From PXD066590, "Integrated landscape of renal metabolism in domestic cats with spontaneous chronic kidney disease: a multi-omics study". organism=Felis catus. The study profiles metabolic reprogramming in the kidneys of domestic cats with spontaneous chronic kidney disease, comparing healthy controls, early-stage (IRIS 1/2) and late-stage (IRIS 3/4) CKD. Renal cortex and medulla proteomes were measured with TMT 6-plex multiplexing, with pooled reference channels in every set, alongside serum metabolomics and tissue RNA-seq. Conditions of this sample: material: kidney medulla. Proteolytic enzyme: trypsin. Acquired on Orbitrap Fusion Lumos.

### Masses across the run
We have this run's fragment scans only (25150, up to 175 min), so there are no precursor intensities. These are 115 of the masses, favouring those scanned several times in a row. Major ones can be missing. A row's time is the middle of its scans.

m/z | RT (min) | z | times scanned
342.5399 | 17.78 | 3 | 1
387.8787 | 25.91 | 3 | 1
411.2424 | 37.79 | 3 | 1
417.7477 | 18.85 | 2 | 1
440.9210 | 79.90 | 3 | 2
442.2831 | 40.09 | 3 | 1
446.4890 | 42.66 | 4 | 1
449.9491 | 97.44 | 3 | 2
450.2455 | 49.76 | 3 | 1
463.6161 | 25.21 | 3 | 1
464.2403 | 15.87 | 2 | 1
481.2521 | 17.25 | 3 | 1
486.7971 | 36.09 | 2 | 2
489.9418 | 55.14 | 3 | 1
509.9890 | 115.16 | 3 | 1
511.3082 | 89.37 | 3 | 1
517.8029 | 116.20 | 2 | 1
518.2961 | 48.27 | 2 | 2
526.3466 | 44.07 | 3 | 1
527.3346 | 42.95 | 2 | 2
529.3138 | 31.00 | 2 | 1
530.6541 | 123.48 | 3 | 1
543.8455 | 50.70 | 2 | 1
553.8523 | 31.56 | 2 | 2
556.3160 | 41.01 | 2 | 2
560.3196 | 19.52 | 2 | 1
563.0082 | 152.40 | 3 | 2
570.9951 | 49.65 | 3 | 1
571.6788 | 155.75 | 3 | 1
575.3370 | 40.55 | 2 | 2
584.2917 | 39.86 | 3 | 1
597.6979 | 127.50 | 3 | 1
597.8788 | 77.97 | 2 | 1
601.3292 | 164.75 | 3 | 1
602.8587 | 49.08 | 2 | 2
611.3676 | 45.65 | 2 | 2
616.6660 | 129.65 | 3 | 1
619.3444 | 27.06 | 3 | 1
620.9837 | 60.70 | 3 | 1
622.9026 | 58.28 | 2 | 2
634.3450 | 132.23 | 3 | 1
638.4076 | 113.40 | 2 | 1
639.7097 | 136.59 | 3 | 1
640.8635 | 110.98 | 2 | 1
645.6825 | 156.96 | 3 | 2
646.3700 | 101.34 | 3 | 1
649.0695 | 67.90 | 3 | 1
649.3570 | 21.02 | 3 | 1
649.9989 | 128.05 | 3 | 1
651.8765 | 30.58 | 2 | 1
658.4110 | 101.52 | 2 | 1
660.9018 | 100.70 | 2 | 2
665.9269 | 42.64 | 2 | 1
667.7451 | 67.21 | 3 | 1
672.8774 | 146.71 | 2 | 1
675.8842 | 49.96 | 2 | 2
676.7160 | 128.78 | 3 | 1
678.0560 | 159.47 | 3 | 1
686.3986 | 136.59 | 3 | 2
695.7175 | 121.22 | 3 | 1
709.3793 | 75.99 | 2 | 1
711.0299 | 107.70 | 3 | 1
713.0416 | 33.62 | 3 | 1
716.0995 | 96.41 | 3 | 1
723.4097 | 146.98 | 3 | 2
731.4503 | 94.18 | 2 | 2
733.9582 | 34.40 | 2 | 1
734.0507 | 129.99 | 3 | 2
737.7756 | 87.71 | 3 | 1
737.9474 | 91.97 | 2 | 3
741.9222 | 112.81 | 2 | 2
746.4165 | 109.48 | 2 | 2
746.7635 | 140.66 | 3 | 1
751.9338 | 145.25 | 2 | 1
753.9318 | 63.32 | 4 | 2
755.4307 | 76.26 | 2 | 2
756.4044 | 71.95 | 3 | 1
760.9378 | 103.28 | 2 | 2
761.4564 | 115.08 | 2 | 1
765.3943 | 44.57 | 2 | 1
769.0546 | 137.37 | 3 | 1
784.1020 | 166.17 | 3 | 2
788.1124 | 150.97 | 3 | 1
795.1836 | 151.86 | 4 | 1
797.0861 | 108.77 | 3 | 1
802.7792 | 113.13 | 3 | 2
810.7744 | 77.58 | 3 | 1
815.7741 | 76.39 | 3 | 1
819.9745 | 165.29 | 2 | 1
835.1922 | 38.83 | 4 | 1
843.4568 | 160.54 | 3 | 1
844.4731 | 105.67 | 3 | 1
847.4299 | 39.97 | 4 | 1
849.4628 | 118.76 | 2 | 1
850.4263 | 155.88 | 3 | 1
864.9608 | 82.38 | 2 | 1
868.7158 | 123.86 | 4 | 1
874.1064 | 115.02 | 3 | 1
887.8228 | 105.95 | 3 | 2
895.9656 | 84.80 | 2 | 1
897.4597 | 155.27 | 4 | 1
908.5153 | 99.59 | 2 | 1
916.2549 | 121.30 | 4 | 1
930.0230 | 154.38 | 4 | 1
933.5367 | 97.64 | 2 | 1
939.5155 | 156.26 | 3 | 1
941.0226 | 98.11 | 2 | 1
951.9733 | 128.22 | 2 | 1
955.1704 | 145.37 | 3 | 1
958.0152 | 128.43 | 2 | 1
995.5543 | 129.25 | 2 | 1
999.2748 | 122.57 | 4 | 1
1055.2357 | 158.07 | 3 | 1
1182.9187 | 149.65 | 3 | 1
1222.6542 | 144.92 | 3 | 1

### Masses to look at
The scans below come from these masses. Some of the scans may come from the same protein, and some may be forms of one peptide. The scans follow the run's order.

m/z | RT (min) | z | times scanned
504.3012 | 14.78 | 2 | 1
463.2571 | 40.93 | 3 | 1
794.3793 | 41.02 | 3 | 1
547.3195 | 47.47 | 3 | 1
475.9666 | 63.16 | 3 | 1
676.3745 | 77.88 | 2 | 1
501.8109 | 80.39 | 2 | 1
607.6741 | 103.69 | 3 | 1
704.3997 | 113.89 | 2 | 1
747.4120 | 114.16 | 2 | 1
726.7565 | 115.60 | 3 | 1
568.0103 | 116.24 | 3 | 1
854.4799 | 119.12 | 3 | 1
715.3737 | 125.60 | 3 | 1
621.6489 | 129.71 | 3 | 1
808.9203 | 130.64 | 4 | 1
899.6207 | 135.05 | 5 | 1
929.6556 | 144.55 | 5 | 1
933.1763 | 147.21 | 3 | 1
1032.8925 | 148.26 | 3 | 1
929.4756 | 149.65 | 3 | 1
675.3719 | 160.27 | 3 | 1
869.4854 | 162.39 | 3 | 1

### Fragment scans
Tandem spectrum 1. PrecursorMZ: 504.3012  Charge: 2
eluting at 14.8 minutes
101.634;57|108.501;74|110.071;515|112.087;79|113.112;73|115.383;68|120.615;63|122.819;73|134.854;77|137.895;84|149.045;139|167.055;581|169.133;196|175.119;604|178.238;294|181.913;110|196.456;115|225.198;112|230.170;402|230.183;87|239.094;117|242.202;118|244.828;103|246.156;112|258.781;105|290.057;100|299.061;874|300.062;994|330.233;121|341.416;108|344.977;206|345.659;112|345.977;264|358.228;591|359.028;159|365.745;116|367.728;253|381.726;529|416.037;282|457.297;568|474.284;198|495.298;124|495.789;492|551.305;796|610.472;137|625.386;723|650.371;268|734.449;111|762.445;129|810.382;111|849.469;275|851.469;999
Best match: [+229.1629]-QVPAHAR (good, 90%)
Source protein: Complement factor B (CFB, A0ABI7YSR0)
Ion assignments: 175.119 y1 +R, 246.156 y2 +A, 551.305 y5 +PAH, 650.371 y6 +V, 358.228 b1 +[+229.1629]-Q, 457.297 b2 +V, 625.386 b4 +PA, 762.445 b5 +H, 381.726 b5^2, 330.233 a1, 734.449 a5, 495.298 p-18^2, 495.789 p-17^2, 110.071 immonium H, 112.087 immonium R-17, 230.170 cleaved tag

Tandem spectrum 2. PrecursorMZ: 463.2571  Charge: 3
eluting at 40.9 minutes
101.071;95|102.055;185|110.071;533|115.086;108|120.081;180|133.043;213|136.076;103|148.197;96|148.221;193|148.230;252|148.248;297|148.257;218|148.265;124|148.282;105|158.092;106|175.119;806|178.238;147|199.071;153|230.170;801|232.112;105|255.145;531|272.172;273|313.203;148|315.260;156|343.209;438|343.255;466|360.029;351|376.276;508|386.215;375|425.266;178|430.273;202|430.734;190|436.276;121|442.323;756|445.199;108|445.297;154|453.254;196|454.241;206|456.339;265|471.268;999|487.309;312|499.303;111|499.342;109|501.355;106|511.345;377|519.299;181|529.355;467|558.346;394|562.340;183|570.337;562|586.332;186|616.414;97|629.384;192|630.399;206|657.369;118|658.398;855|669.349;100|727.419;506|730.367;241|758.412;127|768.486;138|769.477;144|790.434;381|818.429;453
Best match: [+229.1629]-LVSEC[+57.0215]VQAPR (firm, 99%)
Source protein: D-aspartate oxidase (DDO, A0ABI7VYI5)
Ion assignments: 175.119 y1 +R, 272.172 y2 +P, 343.209 y3 +A, 471.268 y4 +Q, 570.337 y5 +V, 730.367 y6 +C[+57.0215], 343.255 b1 +[+229.1629]-L, 442.323 b2 +V, 529.355 b3 +S, 658.398 b4 +E, 818.429 b5 +C[+57.0215], 158.092 y1-17, 255.145 y2-17, 453.254 y4-18, 454.241 y4-17, 511.345 b3-18, 315.260 a1, 501.355 a3, 630.399 a4, 790.434 a5, 101.071 immonium Q, 102.055 immonium E, 133.043 immonium C(cam), 230.170 cleaved tag

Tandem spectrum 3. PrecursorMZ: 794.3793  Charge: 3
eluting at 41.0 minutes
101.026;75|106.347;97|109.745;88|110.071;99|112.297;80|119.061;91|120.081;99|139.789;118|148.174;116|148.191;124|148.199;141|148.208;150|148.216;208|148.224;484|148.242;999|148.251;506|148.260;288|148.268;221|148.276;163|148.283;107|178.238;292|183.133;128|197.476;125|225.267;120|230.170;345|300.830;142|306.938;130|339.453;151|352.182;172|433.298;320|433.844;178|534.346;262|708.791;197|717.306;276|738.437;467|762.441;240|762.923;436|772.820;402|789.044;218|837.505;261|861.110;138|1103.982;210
Best match: [+229.1629]-SRDDYEC[+57.0215]TC[+57.0215]QVGFTGK[+229.1629] (good, 90%)
Source protein: Notch receptor 2 (NOTCH2, A0ABI8AFC4)
Ion assignments: 433.298 y2 +GK[+229.1629], 534.346 y3 +T, 738.437 y5 +GF, 837.505 y6 +V, 352.182 b4^2, 708.791 b9^2, 772.820 b10^2 +Q, 120.081 immonium F, 230.170 cleaved tag

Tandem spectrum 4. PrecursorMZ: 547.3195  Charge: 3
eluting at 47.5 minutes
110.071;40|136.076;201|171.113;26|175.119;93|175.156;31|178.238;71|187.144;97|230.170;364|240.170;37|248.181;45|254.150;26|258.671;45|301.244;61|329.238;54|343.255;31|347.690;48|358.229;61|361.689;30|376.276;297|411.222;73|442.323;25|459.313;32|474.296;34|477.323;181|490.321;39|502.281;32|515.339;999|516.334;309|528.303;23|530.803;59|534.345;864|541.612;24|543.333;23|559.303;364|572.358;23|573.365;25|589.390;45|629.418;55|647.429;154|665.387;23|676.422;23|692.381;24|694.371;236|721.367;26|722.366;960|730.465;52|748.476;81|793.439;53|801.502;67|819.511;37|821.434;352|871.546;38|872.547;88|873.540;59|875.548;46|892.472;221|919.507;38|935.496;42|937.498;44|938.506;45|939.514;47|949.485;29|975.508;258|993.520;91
Best match: [+229.1629]-QSGGYVATIGTK[+229.1629] (firm, 99%)
Source protein: Regucalcin (RGN, A0ABI7W8U4)
Ion assignments: 376.276 y1 +K[+229.1629], 477.323 y2 +T, 534.345 y3 +G, 647.429 y4 +I, 748.476 y5 +T, 819.511 y6 +A, 358.229 b1 +[+229.1629]-Q, 502.281 b3 +SG, 559.303 b4 +G, 722.366 b5 +Y, 821.434 b6 +V, 892.472 b7 +A, 993.520 b8 +T, 459.313 y2-18, 516.334 y3-18, 258.671 y3-18^2, 629.418 y4-18, 730.465 y5-18, 801.502 y6-18, 975.508 b8-18, 694.371 a5, 793.439 a6, 171.113 internal VA, 136.076 immonium Y, 230.170 cleaved tag

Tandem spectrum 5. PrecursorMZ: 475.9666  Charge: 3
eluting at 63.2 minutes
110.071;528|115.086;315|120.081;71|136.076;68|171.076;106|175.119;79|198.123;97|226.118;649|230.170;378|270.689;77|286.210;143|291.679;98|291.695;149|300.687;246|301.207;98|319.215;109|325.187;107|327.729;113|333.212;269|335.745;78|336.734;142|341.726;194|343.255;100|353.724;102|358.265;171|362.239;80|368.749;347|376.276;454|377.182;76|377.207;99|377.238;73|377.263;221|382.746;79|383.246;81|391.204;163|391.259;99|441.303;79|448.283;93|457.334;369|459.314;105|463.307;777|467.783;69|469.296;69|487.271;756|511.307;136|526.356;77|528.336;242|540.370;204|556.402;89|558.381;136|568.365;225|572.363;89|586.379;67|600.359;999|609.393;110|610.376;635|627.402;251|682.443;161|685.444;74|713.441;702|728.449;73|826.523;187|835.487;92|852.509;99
Best match: [+229.1629]-AADLLLHSK[+229.1629] (firm, 99%)
Source protein: Sortilin-related receptor (SORL1, A0ABI7ZWA0)
Ion assignments: 376.276 y1 +K[+229.1629], 463.307 y2 +S, 300.687 y3^2 +H, 301.207 b1 +[+229.1629]-A, 487.271 b3 +AD, 600.359 b4 +L, 713.441 b5 +L, 826.523 b6 +L, 358.265 y1-18, 291.679 y3-18^2, 572.363 a4, 685.444 a5, 110.071 immonium H, 230.170 cleaved tag

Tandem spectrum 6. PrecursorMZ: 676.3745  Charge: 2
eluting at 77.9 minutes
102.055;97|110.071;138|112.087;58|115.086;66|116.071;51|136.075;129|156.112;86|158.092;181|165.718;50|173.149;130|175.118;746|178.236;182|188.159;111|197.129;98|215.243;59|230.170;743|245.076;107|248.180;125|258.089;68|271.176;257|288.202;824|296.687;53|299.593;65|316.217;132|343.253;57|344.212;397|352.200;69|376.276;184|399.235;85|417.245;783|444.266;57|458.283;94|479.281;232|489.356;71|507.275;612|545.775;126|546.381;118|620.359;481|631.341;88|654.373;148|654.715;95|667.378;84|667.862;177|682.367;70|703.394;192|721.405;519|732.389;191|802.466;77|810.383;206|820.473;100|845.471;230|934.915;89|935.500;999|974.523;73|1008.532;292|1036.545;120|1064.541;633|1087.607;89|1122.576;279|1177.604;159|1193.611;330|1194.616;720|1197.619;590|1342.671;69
Best match: [+229.1629]-NYITVDELR (firm, 99%)
Source protein: Actinin alpha 1 (ACTN1, A0ABI8ADT8)
Ion assignments: 175.118 y1 +R, 288.202 y2 +L, 417.245 y3 +E, 631.341 y5 +VD, 732.389 y6 +T, 845.471 y7 +I, 1008.532 y8 +Y, 344.212 b1 +[+229.1629]-N, 507.275 b2 +Y, 620.359 b3 +I, 721.405 b4 +T, 820.473 b5 +V, 935.500 b6 +D, 1064.541 b7 +E, 158.092 y1-17, 271.176 y2-17, 399.235 y3-18, 703.394 b4-18, 802.466 b5-18, 316.217 a1, 479.281 a2, 1036.545 a7, 667.862 p-17^2, 245.076 internal DE, 102.055 immonium E, 112.087 immonium R-17, 136.075 immonium Y, 230.170 cleaved tag

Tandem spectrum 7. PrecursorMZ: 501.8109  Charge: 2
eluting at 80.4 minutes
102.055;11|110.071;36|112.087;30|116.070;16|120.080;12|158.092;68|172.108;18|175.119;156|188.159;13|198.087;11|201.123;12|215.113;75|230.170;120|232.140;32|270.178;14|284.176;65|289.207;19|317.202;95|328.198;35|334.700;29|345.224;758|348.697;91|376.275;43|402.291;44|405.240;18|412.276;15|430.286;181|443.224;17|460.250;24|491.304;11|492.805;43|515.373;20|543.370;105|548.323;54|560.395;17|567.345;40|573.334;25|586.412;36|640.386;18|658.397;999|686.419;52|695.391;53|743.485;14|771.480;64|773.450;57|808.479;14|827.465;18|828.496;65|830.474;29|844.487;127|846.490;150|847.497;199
Best match: [+229.1629]-SLLDIGR (firm, 98%)
Source protein: Complement factor B (CFB, A0ABI7YSR0)
Ion assignments: 175.119 y1 +R, 232.140 y2 +G, 345.224 y3 +I, 460.250 y4 +D, 573.334 y5 +L, 686.419 y6 +L, 317.202 b1 +[+229.1629]-S, 430.286 b2 +L, 543.370 b3 +L, 658.397 b4 +D, 771.480 b5 +I, 828.496 b6 +G, 158.092 y1-17, 215.113 y2-17, 328.198 y3-17, 443.224 y4-17, 412.276 b2-18, 640.386 b4-18, 289.207 a1, 402.291 a2, 515.373 a3, 743.485 a5, 492.805 p-18^2, 112.087 immonium R-17, 230.170 cleaved tag
Likely interfering peptide: [+229.1629]-SLHELFGDK[+229.1629], charge 3, m/z 501.96; its peaks: 376.275 y1, 491.304 y2, 548.323 y3, 567.345 b3, 695.391 y4, 808.479 y5

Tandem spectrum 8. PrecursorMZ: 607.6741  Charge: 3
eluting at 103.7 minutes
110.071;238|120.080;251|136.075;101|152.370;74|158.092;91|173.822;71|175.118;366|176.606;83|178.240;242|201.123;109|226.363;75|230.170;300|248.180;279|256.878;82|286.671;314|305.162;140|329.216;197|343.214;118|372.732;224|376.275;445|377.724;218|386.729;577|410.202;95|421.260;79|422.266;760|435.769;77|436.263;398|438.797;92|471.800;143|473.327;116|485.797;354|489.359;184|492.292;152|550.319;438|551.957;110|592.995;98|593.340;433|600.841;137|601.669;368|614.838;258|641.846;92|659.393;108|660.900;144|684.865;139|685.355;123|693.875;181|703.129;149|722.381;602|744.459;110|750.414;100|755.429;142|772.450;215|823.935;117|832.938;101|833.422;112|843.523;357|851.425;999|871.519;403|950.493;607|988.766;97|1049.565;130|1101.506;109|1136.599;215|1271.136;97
Best match: [+229.1629]-RGELSVVEETGLFR (firm, 99%)
Source protein: Rho guanine nucleotide exchange factor 16 (ARHGEF16, A0ABI7YJK4)
Ion assignments: 175.118 y1 +R, 492.292 y4 +GLF, 593.340 y5 +T, 722.381 y6 +E, 851.425 y7 +E, 950.493 y8 +V, 1049.565 y9 +V, 1136.599 y10 +S, 286.671 b3^2 +[+229.1629]-RGE, 343.214 b4^2 +L, 772.450 b5 +S, 386.729 b5^2, 871.519 b6 +V, 436.263 b6^2, 485.797 b7^2 +V, 550.319 b8^2 +E, 614.838 b9^2 +E, 693.875 b11^2 +TG, 750.414 b12^2 +L, 158.092 y1-17, 305.162 y2-17, 755.429 b5-17, 377.724 b5-18^2, 684.865 b11-18^2, 685.355 b11-17^2, 744.459 a5, 843.523 a6, 601.669 p-18^3, 201.123 internal LS, 120.080 immonium F, 230.170 cleaved tag

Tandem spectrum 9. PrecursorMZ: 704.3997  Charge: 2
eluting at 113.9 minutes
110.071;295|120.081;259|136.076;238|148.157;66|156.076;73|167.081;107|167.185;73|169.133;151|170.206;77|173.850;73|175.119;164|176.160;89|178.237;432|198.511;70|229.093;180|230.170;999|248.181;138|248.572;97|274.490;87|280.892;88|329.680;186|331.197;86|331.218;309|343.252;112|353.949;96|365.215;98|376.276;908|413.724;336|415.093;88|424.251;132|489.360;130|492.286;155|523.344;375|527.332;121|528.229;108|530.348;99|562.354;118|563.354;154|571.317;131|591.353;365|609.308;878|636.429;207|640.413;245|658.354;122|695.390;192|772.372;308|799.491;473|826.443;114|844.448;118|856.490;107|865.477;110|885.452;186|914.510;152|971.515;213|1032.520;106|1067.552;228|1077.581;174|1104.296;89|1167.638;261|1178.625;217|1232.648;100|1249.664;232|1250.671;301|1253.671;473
Best match: [+229.1629]-TYDYLFK[+229.1629] (firm, 99%)
Source protein: small monomeric GTPase (RAB8A, A0ABI7YYP9)
Ion assignments: 376.276 y1 +K[+229.1629], 523.344 y2 +F, 636.429 y3 +L, 799.491 y4 +Y, 914.510 y5 +D, 1077.581 y6 +Y, 331.218 b1 +[+229.1629]-T, 609.308 b3 +YD, 772.372 b4 +Y, 885.452 b5 +L, 1032.520 b6 +F, 695.390 p-18^2, 120.081 immonium F, 136.076 immonium Y, 230.170 cleaved tag

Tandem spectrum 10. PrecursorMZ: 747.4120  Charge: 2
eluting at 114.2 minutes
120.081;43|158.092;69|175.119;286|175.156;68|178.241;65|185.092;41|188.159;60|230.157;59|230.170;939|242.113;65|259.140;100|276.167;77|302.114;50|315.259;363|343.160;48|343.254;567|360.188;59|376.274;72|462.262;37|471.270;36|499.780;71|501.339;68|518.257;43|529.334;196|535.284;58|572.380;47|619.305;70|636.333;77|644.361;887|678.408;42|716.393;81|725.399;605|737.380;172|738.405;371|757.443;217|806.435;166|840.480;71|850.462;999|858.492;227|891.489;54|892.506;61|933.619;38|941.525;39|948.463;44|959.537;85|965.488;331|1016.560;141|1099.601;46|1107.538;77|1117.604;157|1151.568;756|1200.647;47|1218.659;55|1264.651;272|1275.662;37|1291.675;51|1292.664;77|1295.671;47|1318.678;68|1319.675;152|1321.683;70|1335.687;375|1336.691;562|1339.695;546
Best match: [+229.1629]-LWDLTTGTTTR (firm, 99%)
Source protein: Small ribosomal subunit protein RACK1 (RACK1, A0ABI7Z9T3)
Ion assignments: 175.119 y1 +R, 276.167 y2 +T, 535.284 y5 +GTT, 636.333 y6 +T, 737.380 y7 +T, 850.462 y8 +L, 965.488 y9 +D, 1151.568 y10 +W, 343.254 b1 +[+229.1629]-L, 529.334 b2 +W, 644.361 b3 +D, 757.443 b4 +L, 858.492 b5 +T, 959.537 b6 +T, 1016.560 b7 +G, 1117.604 b8 +T, 1218.659 b9 +T, 158.092 y1-17, 259.140 y2-17, 360.188 y3-17, 518.257 y5-17, 619.305 y6-17, 948.463 y9-17, 840.480 b5-18, 941.525 b6-18, 1099.601 b8-18, 1200.647 b9-18, 315.259 a1, 501.339 a2, 738.405 p-18^2, 302.114 internal WD, 230.170 cleaved tag

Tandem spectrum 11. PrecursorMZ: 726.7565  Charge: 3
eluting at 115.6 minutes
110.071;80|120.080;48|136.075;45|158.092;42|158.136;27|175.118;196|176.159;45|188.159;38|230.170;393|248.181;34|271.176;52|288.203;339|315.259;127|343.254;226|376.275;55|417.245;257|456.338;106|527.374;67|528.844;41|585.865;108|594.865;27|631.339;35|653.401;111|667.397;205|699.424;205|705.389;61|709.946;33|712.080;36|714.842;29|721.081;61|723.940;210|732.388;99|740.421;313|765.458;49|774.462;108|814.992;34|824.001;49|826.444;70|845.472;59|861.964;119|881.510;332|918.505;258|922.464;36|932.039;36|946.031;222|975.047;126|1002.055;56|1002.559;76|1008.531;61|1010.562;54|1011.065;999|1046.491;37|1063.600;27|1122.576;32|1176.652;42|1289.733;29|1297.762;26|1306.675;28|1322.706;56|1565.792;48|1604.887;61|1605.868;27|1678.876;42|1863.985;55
Against scan 6, this peptide measures about 826.51 Da heavier. Recurring here: scan 6's y1, y2, y3, y5, y6, y7 and y8.
Best match: [+229.1629]-ILAGDK[+229.1629]NYITVDELR (firm, 99%)
Source protein: Actinin alpha 1 (ACTN1, A0ABI8ADT8)
Ion assignments: 175.118 y1 +R, 288.203 y2 +L, 417.245 y3 +E, 631.339 y5 +VD, 732.388 y6 +T, 845.472 y7 +I, 1008.531 y8 +Y, 1122.576 y9 +N, 740.421 y10^2 +K[+229.1629], 826.444 y12^2 +GD, 861.964 y13^2 +A, 918.505 y14^2 +L, 343.254 b1 +[+229.1629]-I, 456.338 b2 +L, 527.374 b3 +A, 699.424 b5 +GD, 528.844 b6^2 +K[+229.1629], 585.865 b7^2 +N, 667.397 b8^2 +Y, 723.940 b9^2 +I, 774.462 b10^2 +T, 824.001 b11^2 +V, 881.510 b12^2 +D, 946.031 b13^2 +E, 158.092 y1-17, 271.176 y2-17, 765.458 b10-18^2, 814.992 b11-18^2, 315.259 a1, 721.081 p-17^3, 136.075 immonium Y, 230.170 cleaved tag

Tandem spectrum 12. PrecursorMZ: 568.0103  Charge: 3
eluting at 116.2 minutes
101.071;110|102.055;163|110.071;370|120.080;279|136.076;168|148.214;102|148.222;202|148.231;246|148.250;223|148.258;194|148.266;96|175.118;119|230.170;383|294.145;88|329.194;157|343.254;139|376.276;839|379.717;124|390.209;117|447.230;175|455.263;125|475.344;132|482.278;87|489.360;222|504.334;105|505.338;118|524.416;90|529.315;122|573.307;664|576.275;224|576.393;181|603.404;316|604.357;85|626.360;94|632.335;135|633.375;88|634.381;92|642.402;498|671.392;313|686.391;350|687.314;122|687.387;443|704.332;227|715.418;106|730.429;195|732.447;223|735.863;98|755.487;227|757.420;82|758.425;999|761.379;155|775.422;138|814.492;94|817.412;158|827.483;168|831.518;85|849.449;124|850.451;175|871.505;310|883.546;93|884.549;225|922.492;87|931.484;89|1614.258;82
Best match: [+229.1629]-ITENAIVENLK[+229.1629] (firm, 99%)
Source protein: Myosin IE (MYO1E, A0ABI7Y7P5)
Ion assignments: 376.276 y1 +K[+229.1629], 489.360 y2 +L, 603.404 y3 +N, 732.447 y4 +E, 831.518 y5 +V, 343.254 b1 +[+229.1629]-I, 687.387 b4 +TEN, 758.425 b5 +A, 871.505 b6 +I, 715.418 y4-17, 814.492 y5-17, 730.429 a5, 102.055 immonium E, 230.170 cleaved tag

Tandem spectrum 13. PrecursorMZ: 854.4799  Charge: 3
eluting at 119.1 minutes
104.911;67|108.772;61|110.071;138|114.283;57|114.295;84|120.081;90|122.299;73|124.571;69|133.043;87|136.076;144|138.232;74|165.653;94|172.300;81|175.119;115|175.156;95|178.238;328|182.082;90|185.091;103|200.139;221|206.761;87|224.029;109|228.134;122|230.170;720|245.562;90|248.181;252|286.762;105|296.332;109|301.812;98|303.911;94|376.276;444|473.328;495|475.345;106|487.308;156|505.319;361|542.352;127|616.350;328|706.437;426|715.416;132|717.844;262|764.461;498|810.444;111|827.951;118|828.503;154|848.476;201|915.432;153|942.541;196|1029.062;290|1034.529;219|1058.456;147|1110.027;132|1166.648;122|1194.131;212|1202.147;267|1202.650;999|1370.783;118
Best match: [+229.1629]-GSLEVLNLK[+229.1629]DVEEGDEK[+229.1629] (firm, 99%)
Source protein: Ribosome maturation protein SBDS (SBDS, A0ABI7XM75)
Ion assignments: 376.276 y1 +K[+229.1629], 505.319 y2 +E, 1034.529 y7, 810.444 y10^2 +LK[+229.1629]D, 487.308 b3 +[+229.1629]-GSL, 616.350 b4 +E, 715.416 b5 +V, 828.503 b6 +L, 942.541 b7 +N, 764.461 b10^2 +LK[+229.1629]D, 1029.062 b15^2, 848.476 p-18^3, 230.170 cleaved tag

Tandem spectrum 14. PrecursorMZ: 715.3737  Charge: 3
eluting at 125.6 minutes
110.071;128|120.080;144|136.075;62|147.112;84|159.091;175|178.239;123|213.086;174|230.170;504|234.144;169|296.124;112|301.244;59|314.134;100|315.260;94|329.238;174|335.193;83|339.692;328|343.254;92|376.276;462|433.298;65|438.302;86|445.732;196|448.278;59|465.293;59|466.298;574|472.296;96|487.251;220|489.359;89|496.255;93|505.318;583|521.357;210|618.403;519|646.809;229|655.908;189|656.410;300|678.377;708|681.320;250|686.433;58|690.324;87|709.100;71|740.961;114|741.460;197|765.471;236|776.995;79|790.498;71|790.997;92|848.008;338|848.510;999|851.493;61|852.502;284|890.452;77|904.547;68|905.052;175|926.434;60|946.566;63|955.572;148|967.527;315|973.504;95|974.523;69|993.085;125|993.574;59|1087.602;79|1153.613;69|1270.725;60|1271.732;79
Best match: [+229.1629]-VHPDPDTWDSFLEK[+229.1629] (firm, 99%)
Source protein: Sulfotransferase (LOC101088902, A0ABI7ZWZ8)
Ion assignments: 376.276 y1 +K[+229.1629], 505.318 y2 +E, 618.403 y3 +L, 765.471 y4 +F, 852.502 y5 +S, 967.527 y6 +D, 1153.613 y7 +W, 329.238 b1 +[+229.1629]-V, 466.298 b2 +H, 678.377 b4 +PD, 339.692 b4^2, 890.452 b6 +PD, 445.732 b6^2, 496.255 b7^2 +T, 646.809 b9^2 +WD, 690.324 b10^2 +S, 487.251 b7-18^2, 681.320 b10-18^2, 301.244 a1, 438.302 a2, 213.086 internal PD, 296.124 internal PDT-18, 314.134 internal PDT, 110.071 immonium H, 120.080 immonium F, 159.091 immonium W, 230.170 cleaved tag

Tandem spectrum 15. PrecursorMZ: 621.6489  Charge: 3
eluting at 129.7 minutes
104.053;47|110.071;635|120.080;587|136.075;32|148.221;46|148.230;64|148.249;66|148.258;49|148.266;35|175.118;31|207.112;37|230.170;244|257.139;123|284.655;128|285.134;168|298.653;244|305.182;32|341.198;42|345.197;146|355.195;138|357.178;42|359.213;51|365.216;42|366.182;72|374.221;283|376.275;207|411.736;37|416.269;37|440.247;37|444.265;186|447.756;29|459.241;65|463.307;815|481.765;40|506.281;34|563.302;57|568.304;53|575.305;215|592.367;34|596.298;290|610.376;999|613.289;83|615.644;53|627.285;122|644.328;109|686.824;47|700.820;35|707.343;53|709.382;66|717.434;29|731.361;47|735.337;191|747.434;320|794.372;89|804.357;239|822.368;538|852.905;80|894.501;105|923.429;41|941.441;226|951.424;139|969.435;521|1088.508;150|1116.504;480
Best match: [+229.1629]-DVMC[+57.0215]SFFHFSK[+229.1629] (firm, 99%)
Source protein: Sulfotransferase (LOC101091113, A0ABI7XJ22)
Ion assignments: 376.275 y1 +K[+229.1629], 463.307 y2 +S, 610.376 y3 +F, 747.434 y4 +H, 374.221 y4^2, 894.501 y5 +F, 447.756 y5^2, 345.197 b1 +[+229.1629]-D, 444.265 b2 +V, 575.305 b3 +M, 735.337 b4 +C[+57.0215], 822.368 b5 +S, 969.435 b6 +F, 1116.504 b7 +F, 627.285 b8^2 +H, 700.820 b9^2 +F, 592.367 y3-18, 365.216 y4-18^2, 804.357 b5-18, 951.424 b6-18, 416.269 a2, 707.343 a4, 794.372 a5, 941.441 a6, 1088.508 a7, 615.644 p-18^3, 257.139 internal FH-28, 285.134 internal FH, 104.053 immonium M, 110.071 immonium H, 120.080 immonium F, 230.170 cleaved tag

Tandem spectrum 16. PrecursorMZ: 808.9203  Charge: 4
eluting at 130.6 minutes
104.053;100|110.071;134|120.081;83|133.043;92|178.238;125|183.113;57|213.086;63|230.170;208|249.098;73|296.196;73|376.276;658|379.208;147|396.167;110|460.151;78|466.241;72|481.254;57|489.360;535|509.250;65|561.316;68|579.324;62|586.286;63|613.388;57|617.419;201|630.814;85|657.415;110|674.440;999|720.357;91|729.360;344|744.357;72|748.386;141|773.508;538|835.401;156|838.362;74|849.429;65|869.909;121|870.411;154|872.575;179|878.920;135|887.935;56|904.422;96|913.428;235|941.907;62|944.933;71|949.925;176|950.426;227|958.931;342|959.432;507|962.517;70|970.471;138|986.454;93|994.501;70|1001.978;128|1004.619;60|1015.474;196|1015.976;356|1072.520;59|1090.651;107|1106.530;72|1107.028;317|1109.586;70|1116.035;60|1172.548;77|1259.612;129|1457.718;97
Best match: IQHSITAQDHQPTPDSC[+57.0215]IISMVVGQLK[+229.1629] (firm, 99%)
Source protein: NTF2-related export protein (NUTF2, A0ABI7W8F0)
Ion assignments: 376.276 y1 +K[+229.1629], 489.360 y2 +L, 617.419 y3 +Q, 674.440 y4 +G, 773.508 y5 +V, 872.575 y6 +V, 1090.651 y8 +SM, 379.208 b3 +IQH, 466.241 b4 +S, 579.324 b5 +I, 994.501 b9, 1259.612 b11 +HQ, 1457.718 b13 +PT, 729.360 b13^2, 835.401 b15^2 +PD, 878.920 b16^2 +S, 586.286 b16^3, 958.931 b17^2 +C[+57.0215], 1015.474 b18^2 +I, 657.415 y4-17, 561.316 b5-18, 720.357 b13-18^2, 869.909 b16-18^2, 870.411 b16-17^2, 949.925 b17-18^2, 950.426 b17-17^2, 1106.530 b20-18^2, 1107.028 b20-17^2, 1172.548 b21-17^2, 213.086 internal PD, 460.151 internal PDSC[+57.0215], 104.053 immonium M, 110.071 immonium H, 133.043 immonium C(cam), 230.170 cleaved tag, 959.432 b17^2 isotope, 1015.976 b18^2 isotope

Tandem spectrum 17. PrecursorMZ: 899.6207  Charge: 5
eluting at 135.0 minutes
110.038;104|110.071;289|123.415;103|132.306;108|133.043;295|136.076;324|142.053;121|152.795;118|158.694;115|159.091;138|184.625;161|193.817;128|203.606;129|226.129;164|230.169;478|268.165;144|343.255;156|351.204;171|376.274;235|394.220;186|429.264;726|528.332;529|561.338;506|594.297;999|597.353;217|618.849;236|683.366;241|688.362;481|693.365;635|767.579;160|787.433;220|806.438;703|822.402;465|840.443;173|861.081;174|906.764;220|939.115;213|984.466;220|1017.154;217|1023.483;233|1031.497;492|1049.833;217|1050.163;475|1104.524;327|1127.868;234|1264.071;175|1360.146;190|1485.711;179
Best match: [+229.1629]-AQVC[+57.0215]VEDISDILEEHAEQHFHPYVAYC[+57.0215]SNEVYQQR picked at isotope +1 (good, 85%)
Source protein: Rho guanine nucleotide exchange factor 16 (ARHGEF16, A0ABI7YJK4)
Ion assignments: 594.297 y4, 693.365 y5 +V, 822.402 y6 +E, 1023.483 y8 +SN, 429.264 b2 +[+229.1629]-AQ, 528.332 b3 +V, 688.362 b4 +C[+57.0215], 787.433 b5 +V, 1031.497 b7 +ED, 1049.833 b25^3, 110.071 immonium H, 133.043 immonium C(cam), 136.076 immonium Y, 230.169 cleaved tag, 1050.163 b25^3 isotope

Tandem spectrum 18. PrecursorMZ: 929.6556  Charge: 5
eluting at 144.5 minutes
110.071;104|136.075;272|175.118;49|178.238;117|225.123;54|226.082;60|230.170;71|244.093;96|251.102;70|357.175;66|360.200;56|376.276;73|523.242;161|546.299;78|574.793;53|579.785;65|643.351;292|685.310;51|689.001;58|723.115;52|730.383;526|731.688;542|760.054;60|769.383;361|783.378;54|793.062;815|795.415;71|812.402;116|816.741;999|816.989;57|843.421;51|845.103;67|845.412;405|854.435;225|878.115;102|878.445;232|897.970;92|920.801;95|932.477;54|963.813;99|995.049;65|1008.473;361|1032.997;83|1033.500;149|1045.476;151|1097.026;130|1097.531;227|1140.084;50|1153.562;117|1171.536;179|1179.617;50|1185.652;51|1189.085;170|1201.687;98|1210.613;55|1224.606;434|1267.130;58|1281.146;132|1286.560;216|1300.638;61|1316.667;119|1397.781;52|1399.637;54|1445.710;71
Best match: [+229.1629]-HEAFESDLAAHQDRVEQIAAIAQELNELDYYDSPSVNAR (firm, 99%)
Source protein: Actinin alpha 1 (ACTN1, A0ABI8ADT8)
Ion assignments: 175.118 y1 +R, 360.200 y3 +NA, 546.299 y5 +SV, 643.351 y6 +P, 730.383 y7 +S, 845.412 y8 +D, 1008.473 y9 +Y, 1171.536 y10 +Y, 1286.560 y11 +D, 1399.637 y12 +L, 843.421 b5, 1045.476 b7 +SD, 523.242 b7^2, 579.785 b8^2 +L, 1300.638 b10 +AA, 783.378 b12^2 +HQ, 1032.997 b16^2, 689.001 b16^3, 1097.026 b17^2 +Q, 731.688 b17^3, 1153.562 b18^2 +I, 769.383 b18^3, 1189.085 b19^2 +A, 793.062 b19^3, 1224.606 b20^2 +A, 816.741 b20^3, 1281.146 b21^2 +I, 854.435 b21^3, 1316.667 b22^2 +A, 878.115 b22^3, 920.801 b23^3 +Q, 963.813 b24^3 +E, 244.093 internal QD, 357.175 internal VEQ, 110.071 immonium H, 136.075 immonium Y, 230.170 cleaved tag, 878.445 b22^3 isotope, 1033.500 b16^2 isotope, 1097.531 b17^2 isotope

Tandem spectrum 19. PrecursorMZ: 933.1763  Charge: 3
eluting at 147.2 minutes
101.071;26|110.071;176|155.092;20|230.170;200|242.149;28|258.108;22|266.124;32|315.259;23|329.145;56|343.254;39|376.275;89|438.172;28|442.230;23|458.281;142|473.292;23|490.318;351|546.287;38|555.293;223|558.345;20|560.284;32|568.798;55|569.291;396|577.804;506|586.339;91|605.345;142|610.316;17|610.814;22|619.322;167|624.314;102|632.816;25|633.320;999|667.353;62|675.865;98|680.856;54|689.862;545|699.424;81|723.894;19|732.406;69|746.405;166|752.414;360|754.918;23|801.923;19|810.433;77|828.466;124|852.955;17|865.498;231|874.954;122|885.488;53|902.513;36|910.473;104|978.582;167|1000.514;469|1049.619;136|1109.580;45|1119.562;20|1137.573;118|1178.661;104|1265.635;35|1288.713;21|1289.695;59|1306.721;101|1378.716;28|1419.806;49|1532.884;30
Best match: [+229.1629]-IDQLEGDHQLIQEALIFDNK[+229.1629] (firm, 99%)
Source protein: Actinin alpha 1 (ACTN1, A0ABI8ADT8)
Ion assignments: 376.275 y1 +K[+229.1629], 490.318 y2 +N, 605.345 y3 +D, 752.414 y4 +F, 865.498 y5 +I, 978.582 y6 +L, 1049.619 y7 +A, 1178.661 y8 +E, 1306.721 y9 +Q, 1419.806 y10 +I, 1532.884 y11 +L, 343.254 b1 +[+229.1629]-I, 458.281 b2 +D, 586.339 b3 +Q, 699.424 b4 +L, 828.466 b5 +E, 885.488 b6 +G, 1000.514 b7 +D, 1137.573 b8 +H, 569.291 b8^2, 1265.635 b9 +Q, 633.320 b9^2, 1378.716 b10 +L, 689.862 b10^2, 746.405 b11^2 +I, 810.433 b12^2 +Q, 874.954 b13^2 +E, 910.473 b14^2 +A, 473.292 y2-17, 1288.713 y9-18, 1289.695 y9-17, 1119.562 b8-18, 560.284 b8-18^2, 624.314 b9-18^2, 680.856 b10-18^2, 801.923 b12-17^2, 315.259 a1, 558.345 a3, 1109.580 a8, 242.149 internal QL, 258.108 internal QE, 266.124 internal HQ, 329.145 internal QEA, 438.172 internal GDHQ, 442.230 internal IQEA, 101.071 immonium Q, 110.071 immonium H, 230.170 cleaved tag

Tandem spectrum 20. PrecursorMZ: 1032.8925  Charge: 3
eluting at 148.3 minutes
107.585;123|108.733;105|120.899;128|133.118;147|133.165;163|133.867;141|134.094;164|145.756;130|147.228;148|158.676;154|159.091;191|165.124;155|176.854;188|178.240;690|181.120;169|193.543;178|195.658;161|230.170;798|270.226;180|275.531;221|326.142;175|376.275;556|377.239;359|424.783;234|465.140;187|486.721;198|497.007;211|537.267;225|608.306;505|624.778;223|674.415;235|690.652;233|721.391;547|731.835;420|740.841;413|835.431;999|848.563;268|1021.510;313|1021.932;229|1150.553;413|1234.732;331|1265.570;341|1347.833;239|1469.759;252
Best match: [+229.1629]-FC[+57.0215]ALNWEDQSVAVLATVDK[+229.1629]DK[+229.1629] (firm, 99%)
Source protein: Regucalcin (RGN, A0ABI7W8U4)
Ion assignments: 376.275 y1 +K[+229.1629], 848.563 y3 +K[+229.1629]D, 424.783 y3^2, 1234.732 y7, 1347.833 y8 +L, 674.415 y8^2, 377.239 b1 +[+229.1629]-F, 537.267 b2 +C[+57.0215], 608.306 b3 +A, 721.391 b4 +L, 835.431 b5 +N, 1021.510 b6 +W, 1150.553 b7 +E, 1265.570 b8 +D, 159.091 immonium W, 230.170 cleaved tag

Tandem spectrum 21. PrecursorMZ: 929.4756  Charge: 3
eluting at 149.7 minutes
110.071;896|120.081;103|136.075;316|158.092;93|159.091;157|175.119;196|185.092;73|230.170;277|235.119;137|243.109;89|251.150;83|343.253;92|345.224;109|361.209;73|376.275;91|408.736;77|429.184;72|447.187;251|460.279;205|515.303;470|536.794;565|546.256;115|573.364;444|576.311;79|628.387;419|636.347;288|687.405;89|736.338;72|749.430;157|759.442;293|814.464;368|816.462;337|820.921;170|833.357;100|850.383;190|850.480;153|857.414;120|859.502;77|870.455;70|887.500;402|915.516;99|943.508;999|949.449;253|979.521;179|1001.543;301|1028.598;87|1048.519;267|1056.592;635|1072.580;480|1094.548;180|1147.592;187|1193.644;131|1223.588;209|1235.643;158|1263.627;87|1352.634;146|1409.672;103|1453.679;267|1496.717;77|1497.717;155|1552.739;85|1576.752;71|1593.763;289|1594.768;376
Best match: [+229.1629]-IGDLWELHPSFDVVVNC[+57.0215]SGLGSR (firm, 99%)
Source protein: D-aspartate oxidase (DDO, A0ABI7VYI5)
Ion assignments: 175.119 y1 +R, 576.311 y6, 736.338 y7 +C[+57.0215], 850.383 y8 +N, 949.449 y9 +V, 1048.519 y10 +V, 1147.592 y11 +V, 1409.672 y13 +FD, 1496.717 y14 +S, 1593.763 y15 +P, 343.253 b1 +[+229.1629]-I, 515.303 b3 +GD, 628.387 b4 +L, 814.464 b5 +W, 943.508 b6 +E, 1056.592 b7 +L, 1193.644 b8 +H, 158.092 y1-17, 833.357 y8-17, 1576.752 y15-17, 857.414 y16-17^2, 915.516 a6, 1028.598 a7, 185.092 internal PS, 235.119 internal HP, 251.150 internal LH, 447.187 internal PSFD, 546.256 internal PSFDV, 110.071 immonium H, 120.081 immonium F, 159.091 immonium W, 230.170 cleaved tag, 1594.768 y15 isotope
Likely interfering peptide: [+229.1629]-MVIWGANAYVTEEDETIYQGIR, charge 3, m/z 929.80; its peaks: 345.224 y3, 460.279 b2, 573.364 b3, 636.347 y5, 749.430 y6, 759.442 b4, 816.462 b5, 850.480 y7, 887.500 b6, 979.521 y8, 1001.543 b7, 1072.580 b8, 1094.548 y9, 1223.588 y10, 1235.643 b9, 1352.634 y11, 1453.679 y12, 1552.739 y13

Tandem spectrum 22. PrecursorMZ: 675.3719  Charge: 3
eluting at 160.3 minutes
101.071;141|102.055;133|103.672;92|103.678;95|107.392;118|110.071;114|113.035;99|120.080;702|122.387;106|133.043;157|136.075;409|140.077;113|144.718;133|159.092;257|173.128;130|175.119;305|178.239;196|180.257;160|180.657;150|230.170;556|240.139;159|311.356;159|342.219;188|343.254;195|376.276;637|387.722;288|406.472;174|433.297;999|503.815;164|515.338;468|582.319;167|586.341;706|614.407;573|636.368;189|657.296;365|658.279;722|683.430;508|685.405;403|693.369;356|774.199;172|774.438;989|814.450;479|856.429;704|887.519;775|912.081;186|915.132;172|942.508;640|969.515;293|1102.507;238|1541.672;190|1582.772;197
Best match: [+229.1629]-LNEVEQLLYYLQNR (firm, 99%)
Source protein: Kinesin associated protein 3 (KIFAP3, A0ABI7WA08)
Ion assignments: 175.119 y1 +R, 693.369 y5, 856.429 y6 +Y, 969.515 y7 +L, 343.254 b1 +[+229.1629]-L, 586.341 b3 +NE, 685.405 b4 +V, 814.450 b5 +E, 942.508 b6 +Q, 101.071 immonium Q, 102.055 immonium E, 136.075 immonium Y, 230.170 cleaved tag

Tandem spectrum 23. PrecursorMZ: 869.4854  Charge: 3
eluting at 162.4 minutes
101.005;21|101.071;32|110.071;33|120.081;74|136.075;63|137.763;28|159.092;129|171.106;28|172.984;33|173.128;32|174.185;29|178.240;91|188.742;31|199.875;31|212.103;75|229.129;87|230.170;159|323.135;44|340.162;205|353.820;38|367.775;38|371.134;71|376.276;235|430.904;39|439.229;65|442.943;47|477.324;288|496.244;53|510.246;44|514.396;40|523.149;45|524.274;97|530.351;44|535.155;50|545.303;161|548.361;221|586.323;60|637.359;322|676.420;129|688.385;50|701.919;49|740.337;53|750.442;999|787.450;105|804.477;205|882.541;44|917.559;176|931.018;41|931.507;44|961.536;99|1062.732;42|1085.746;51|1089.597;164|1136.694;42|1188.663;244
Best match: [+229.1629]-YMLLPNQVWDSIIQQATK[+229.1629] (firm, 99%)
Source protein: Importin N-terminal domain-containing protein (XPO1, A0ABI7VS72)
Ion assignments: 376.276 y1 +K[+229.1629], 477.324 y2 +T, 548.361 y3 +A, 676.420 y4 +Q, 804.477 y5 +Q, 917.559 y6 +I, 524.274 b2 +[+229.1629]-YM, 637.359 b3 +L, 750.442 b4 +L, 961.536 b6 +PN, 1089.597 b7 +Q, 1188.663 b8 +V, 530.351 y3-18, 787.450 y5-17, 212.103 internal PN, 340.162 internal PNQ, 439.229 internal PNQV, 740.337 internal PNQVWD, 101.071 immonium Q, 136.075 immonium Y, 159.092 immonium W, 230.170 cleaved tag

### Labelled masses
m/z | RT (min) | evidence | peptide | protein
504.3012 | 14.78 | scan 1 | [+229.1629]-QVPAHAR | CFB
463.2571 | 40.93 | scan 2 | [+229.1629]-LVSEC[+57.0215]VQAPR | DDO
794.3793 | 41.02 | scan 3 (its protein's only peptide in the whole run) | [+229.1629]-SRDDYEC[+57.0215]TC[+57.0215]QVGFTGK[+229.1629] | NOTCH2 (rests on one peptide)
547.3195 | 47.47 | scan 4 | [+229.1629]-QSGGYVATIGTK[+229.1629] | RGN
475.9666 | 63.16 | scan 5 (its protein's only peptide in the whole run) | [+229.1629]-AADLLLHSK[+229.1629] | SORL1 (rests on one peptide)
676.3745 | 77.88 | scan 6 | [+229.1629]-NYITVDELR | ACTN1
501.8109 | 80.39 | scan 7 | [+229.1629]-SLLDIGR | CFB
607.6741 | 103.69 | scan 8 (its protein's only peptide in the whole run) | [+229.1629]-RGELSVVEETGLFR | ARHGEF16 (rests on one peptide)
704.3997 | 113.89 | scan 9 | [+229.1629]-TYDYLFK[+229.1629] | RAB8A
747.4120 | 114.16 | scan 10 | [+229.1629]-LWDLTTGTTTR | RACK1
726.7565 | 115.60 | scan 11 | [+229.1629]-ILAGDK[+229.1629]NYITVDELR | ACTN1
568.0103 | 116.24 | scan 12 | [+229.1629]-ITENAIVENLK[+229.1629] | MYO1E
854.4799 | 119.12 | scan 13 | [+229.1629]-GSLEVLNLK[+229.1629]DVEEGDEK[+229.1629] | SBDS
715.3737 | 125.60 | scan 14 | [+229.1629]-VHPDPDTWDSFLEK[+229.1629] | Sulfotransferase (A0ABI7ZWZ8)
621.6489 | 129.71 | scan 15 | [+229.1629]-DVMC[+57.0215]SFFHFSK[+229.1629] | Sulfotransferase (A0ABI7XJ22)
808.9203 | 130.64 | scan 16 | IQHSITAQDHQPTPDSC[+57.0215]IISMVVGQLK[+229.1629] | NUTF2
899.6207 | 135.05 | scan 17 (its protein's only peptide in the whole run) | [+229.1629]-AQVC[+57.0215]VEDISDILEEHAEQHFHPYVAYC[+57.0215]SNEVYQQR picked at isotope +1 | ARHGEF16 (rests on one peptide)
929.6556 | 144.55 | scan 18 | [+229.1629]-HEAFESDLAAHQDRVEQIAAIAQELNELDYYDSPSVNAR | ACTN1
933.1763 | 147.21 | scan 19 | [+229.1629]-IDQLEGDHQLIQEALIFDNK[+229.1629] | ACTN1
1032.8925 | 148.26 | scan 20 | [+229.1629]-FC[+57.0215]ALNWEDQSVAVLATVDK[+229.1629]DK[+229.1629] | RGN
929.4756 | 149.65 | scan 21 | [+229.1629]-IGDLWELHPSFDVVVNC[+57.0215]SGLGSR | DDO
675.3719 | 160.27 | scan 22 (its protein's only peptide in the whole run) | [+229.1629]-LNEVEQLLYYLQNR | KIFAP3 (rests on one peptide)
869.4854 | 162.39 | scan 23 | [+229.1629]-YMLLPNQVWDSIIQQATK[+229.1629] | XPO1

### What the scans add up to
- Scans 1 and 7: 2 peptides of Complement factor B (CFB, A0ABI7YSR0). These scans cover residues 407-413 and 736-742 of its 767 residues.
- Scans 2 and 21: 2 peptides of D-aspartate oxidase (DDO, A0ABI7VYI5). These scans cover residues 199-221 and 358-367 of its 375 residues.
- Scans 4 and 20: 2 peptides of Regucalcin (RGN, A0ABI7W8U4). These scans cover residues 151-183 of its 385 residues.
- Scans 6, 11, 18 and 19: 4 peptides of Actinin alpha 1 (ACTN1, A0ABI8ADT8). These scans cover residues 446-484, 694-713 and 866-880 of its 923 residues.
- Scans 8 and 17: 2 peptides of Rho guanine nucleotide exchange factor 16 (ARHGEF16, A0ABI7YJK4). These scans cover residues 476-510 and 629-642 of its 832 residues.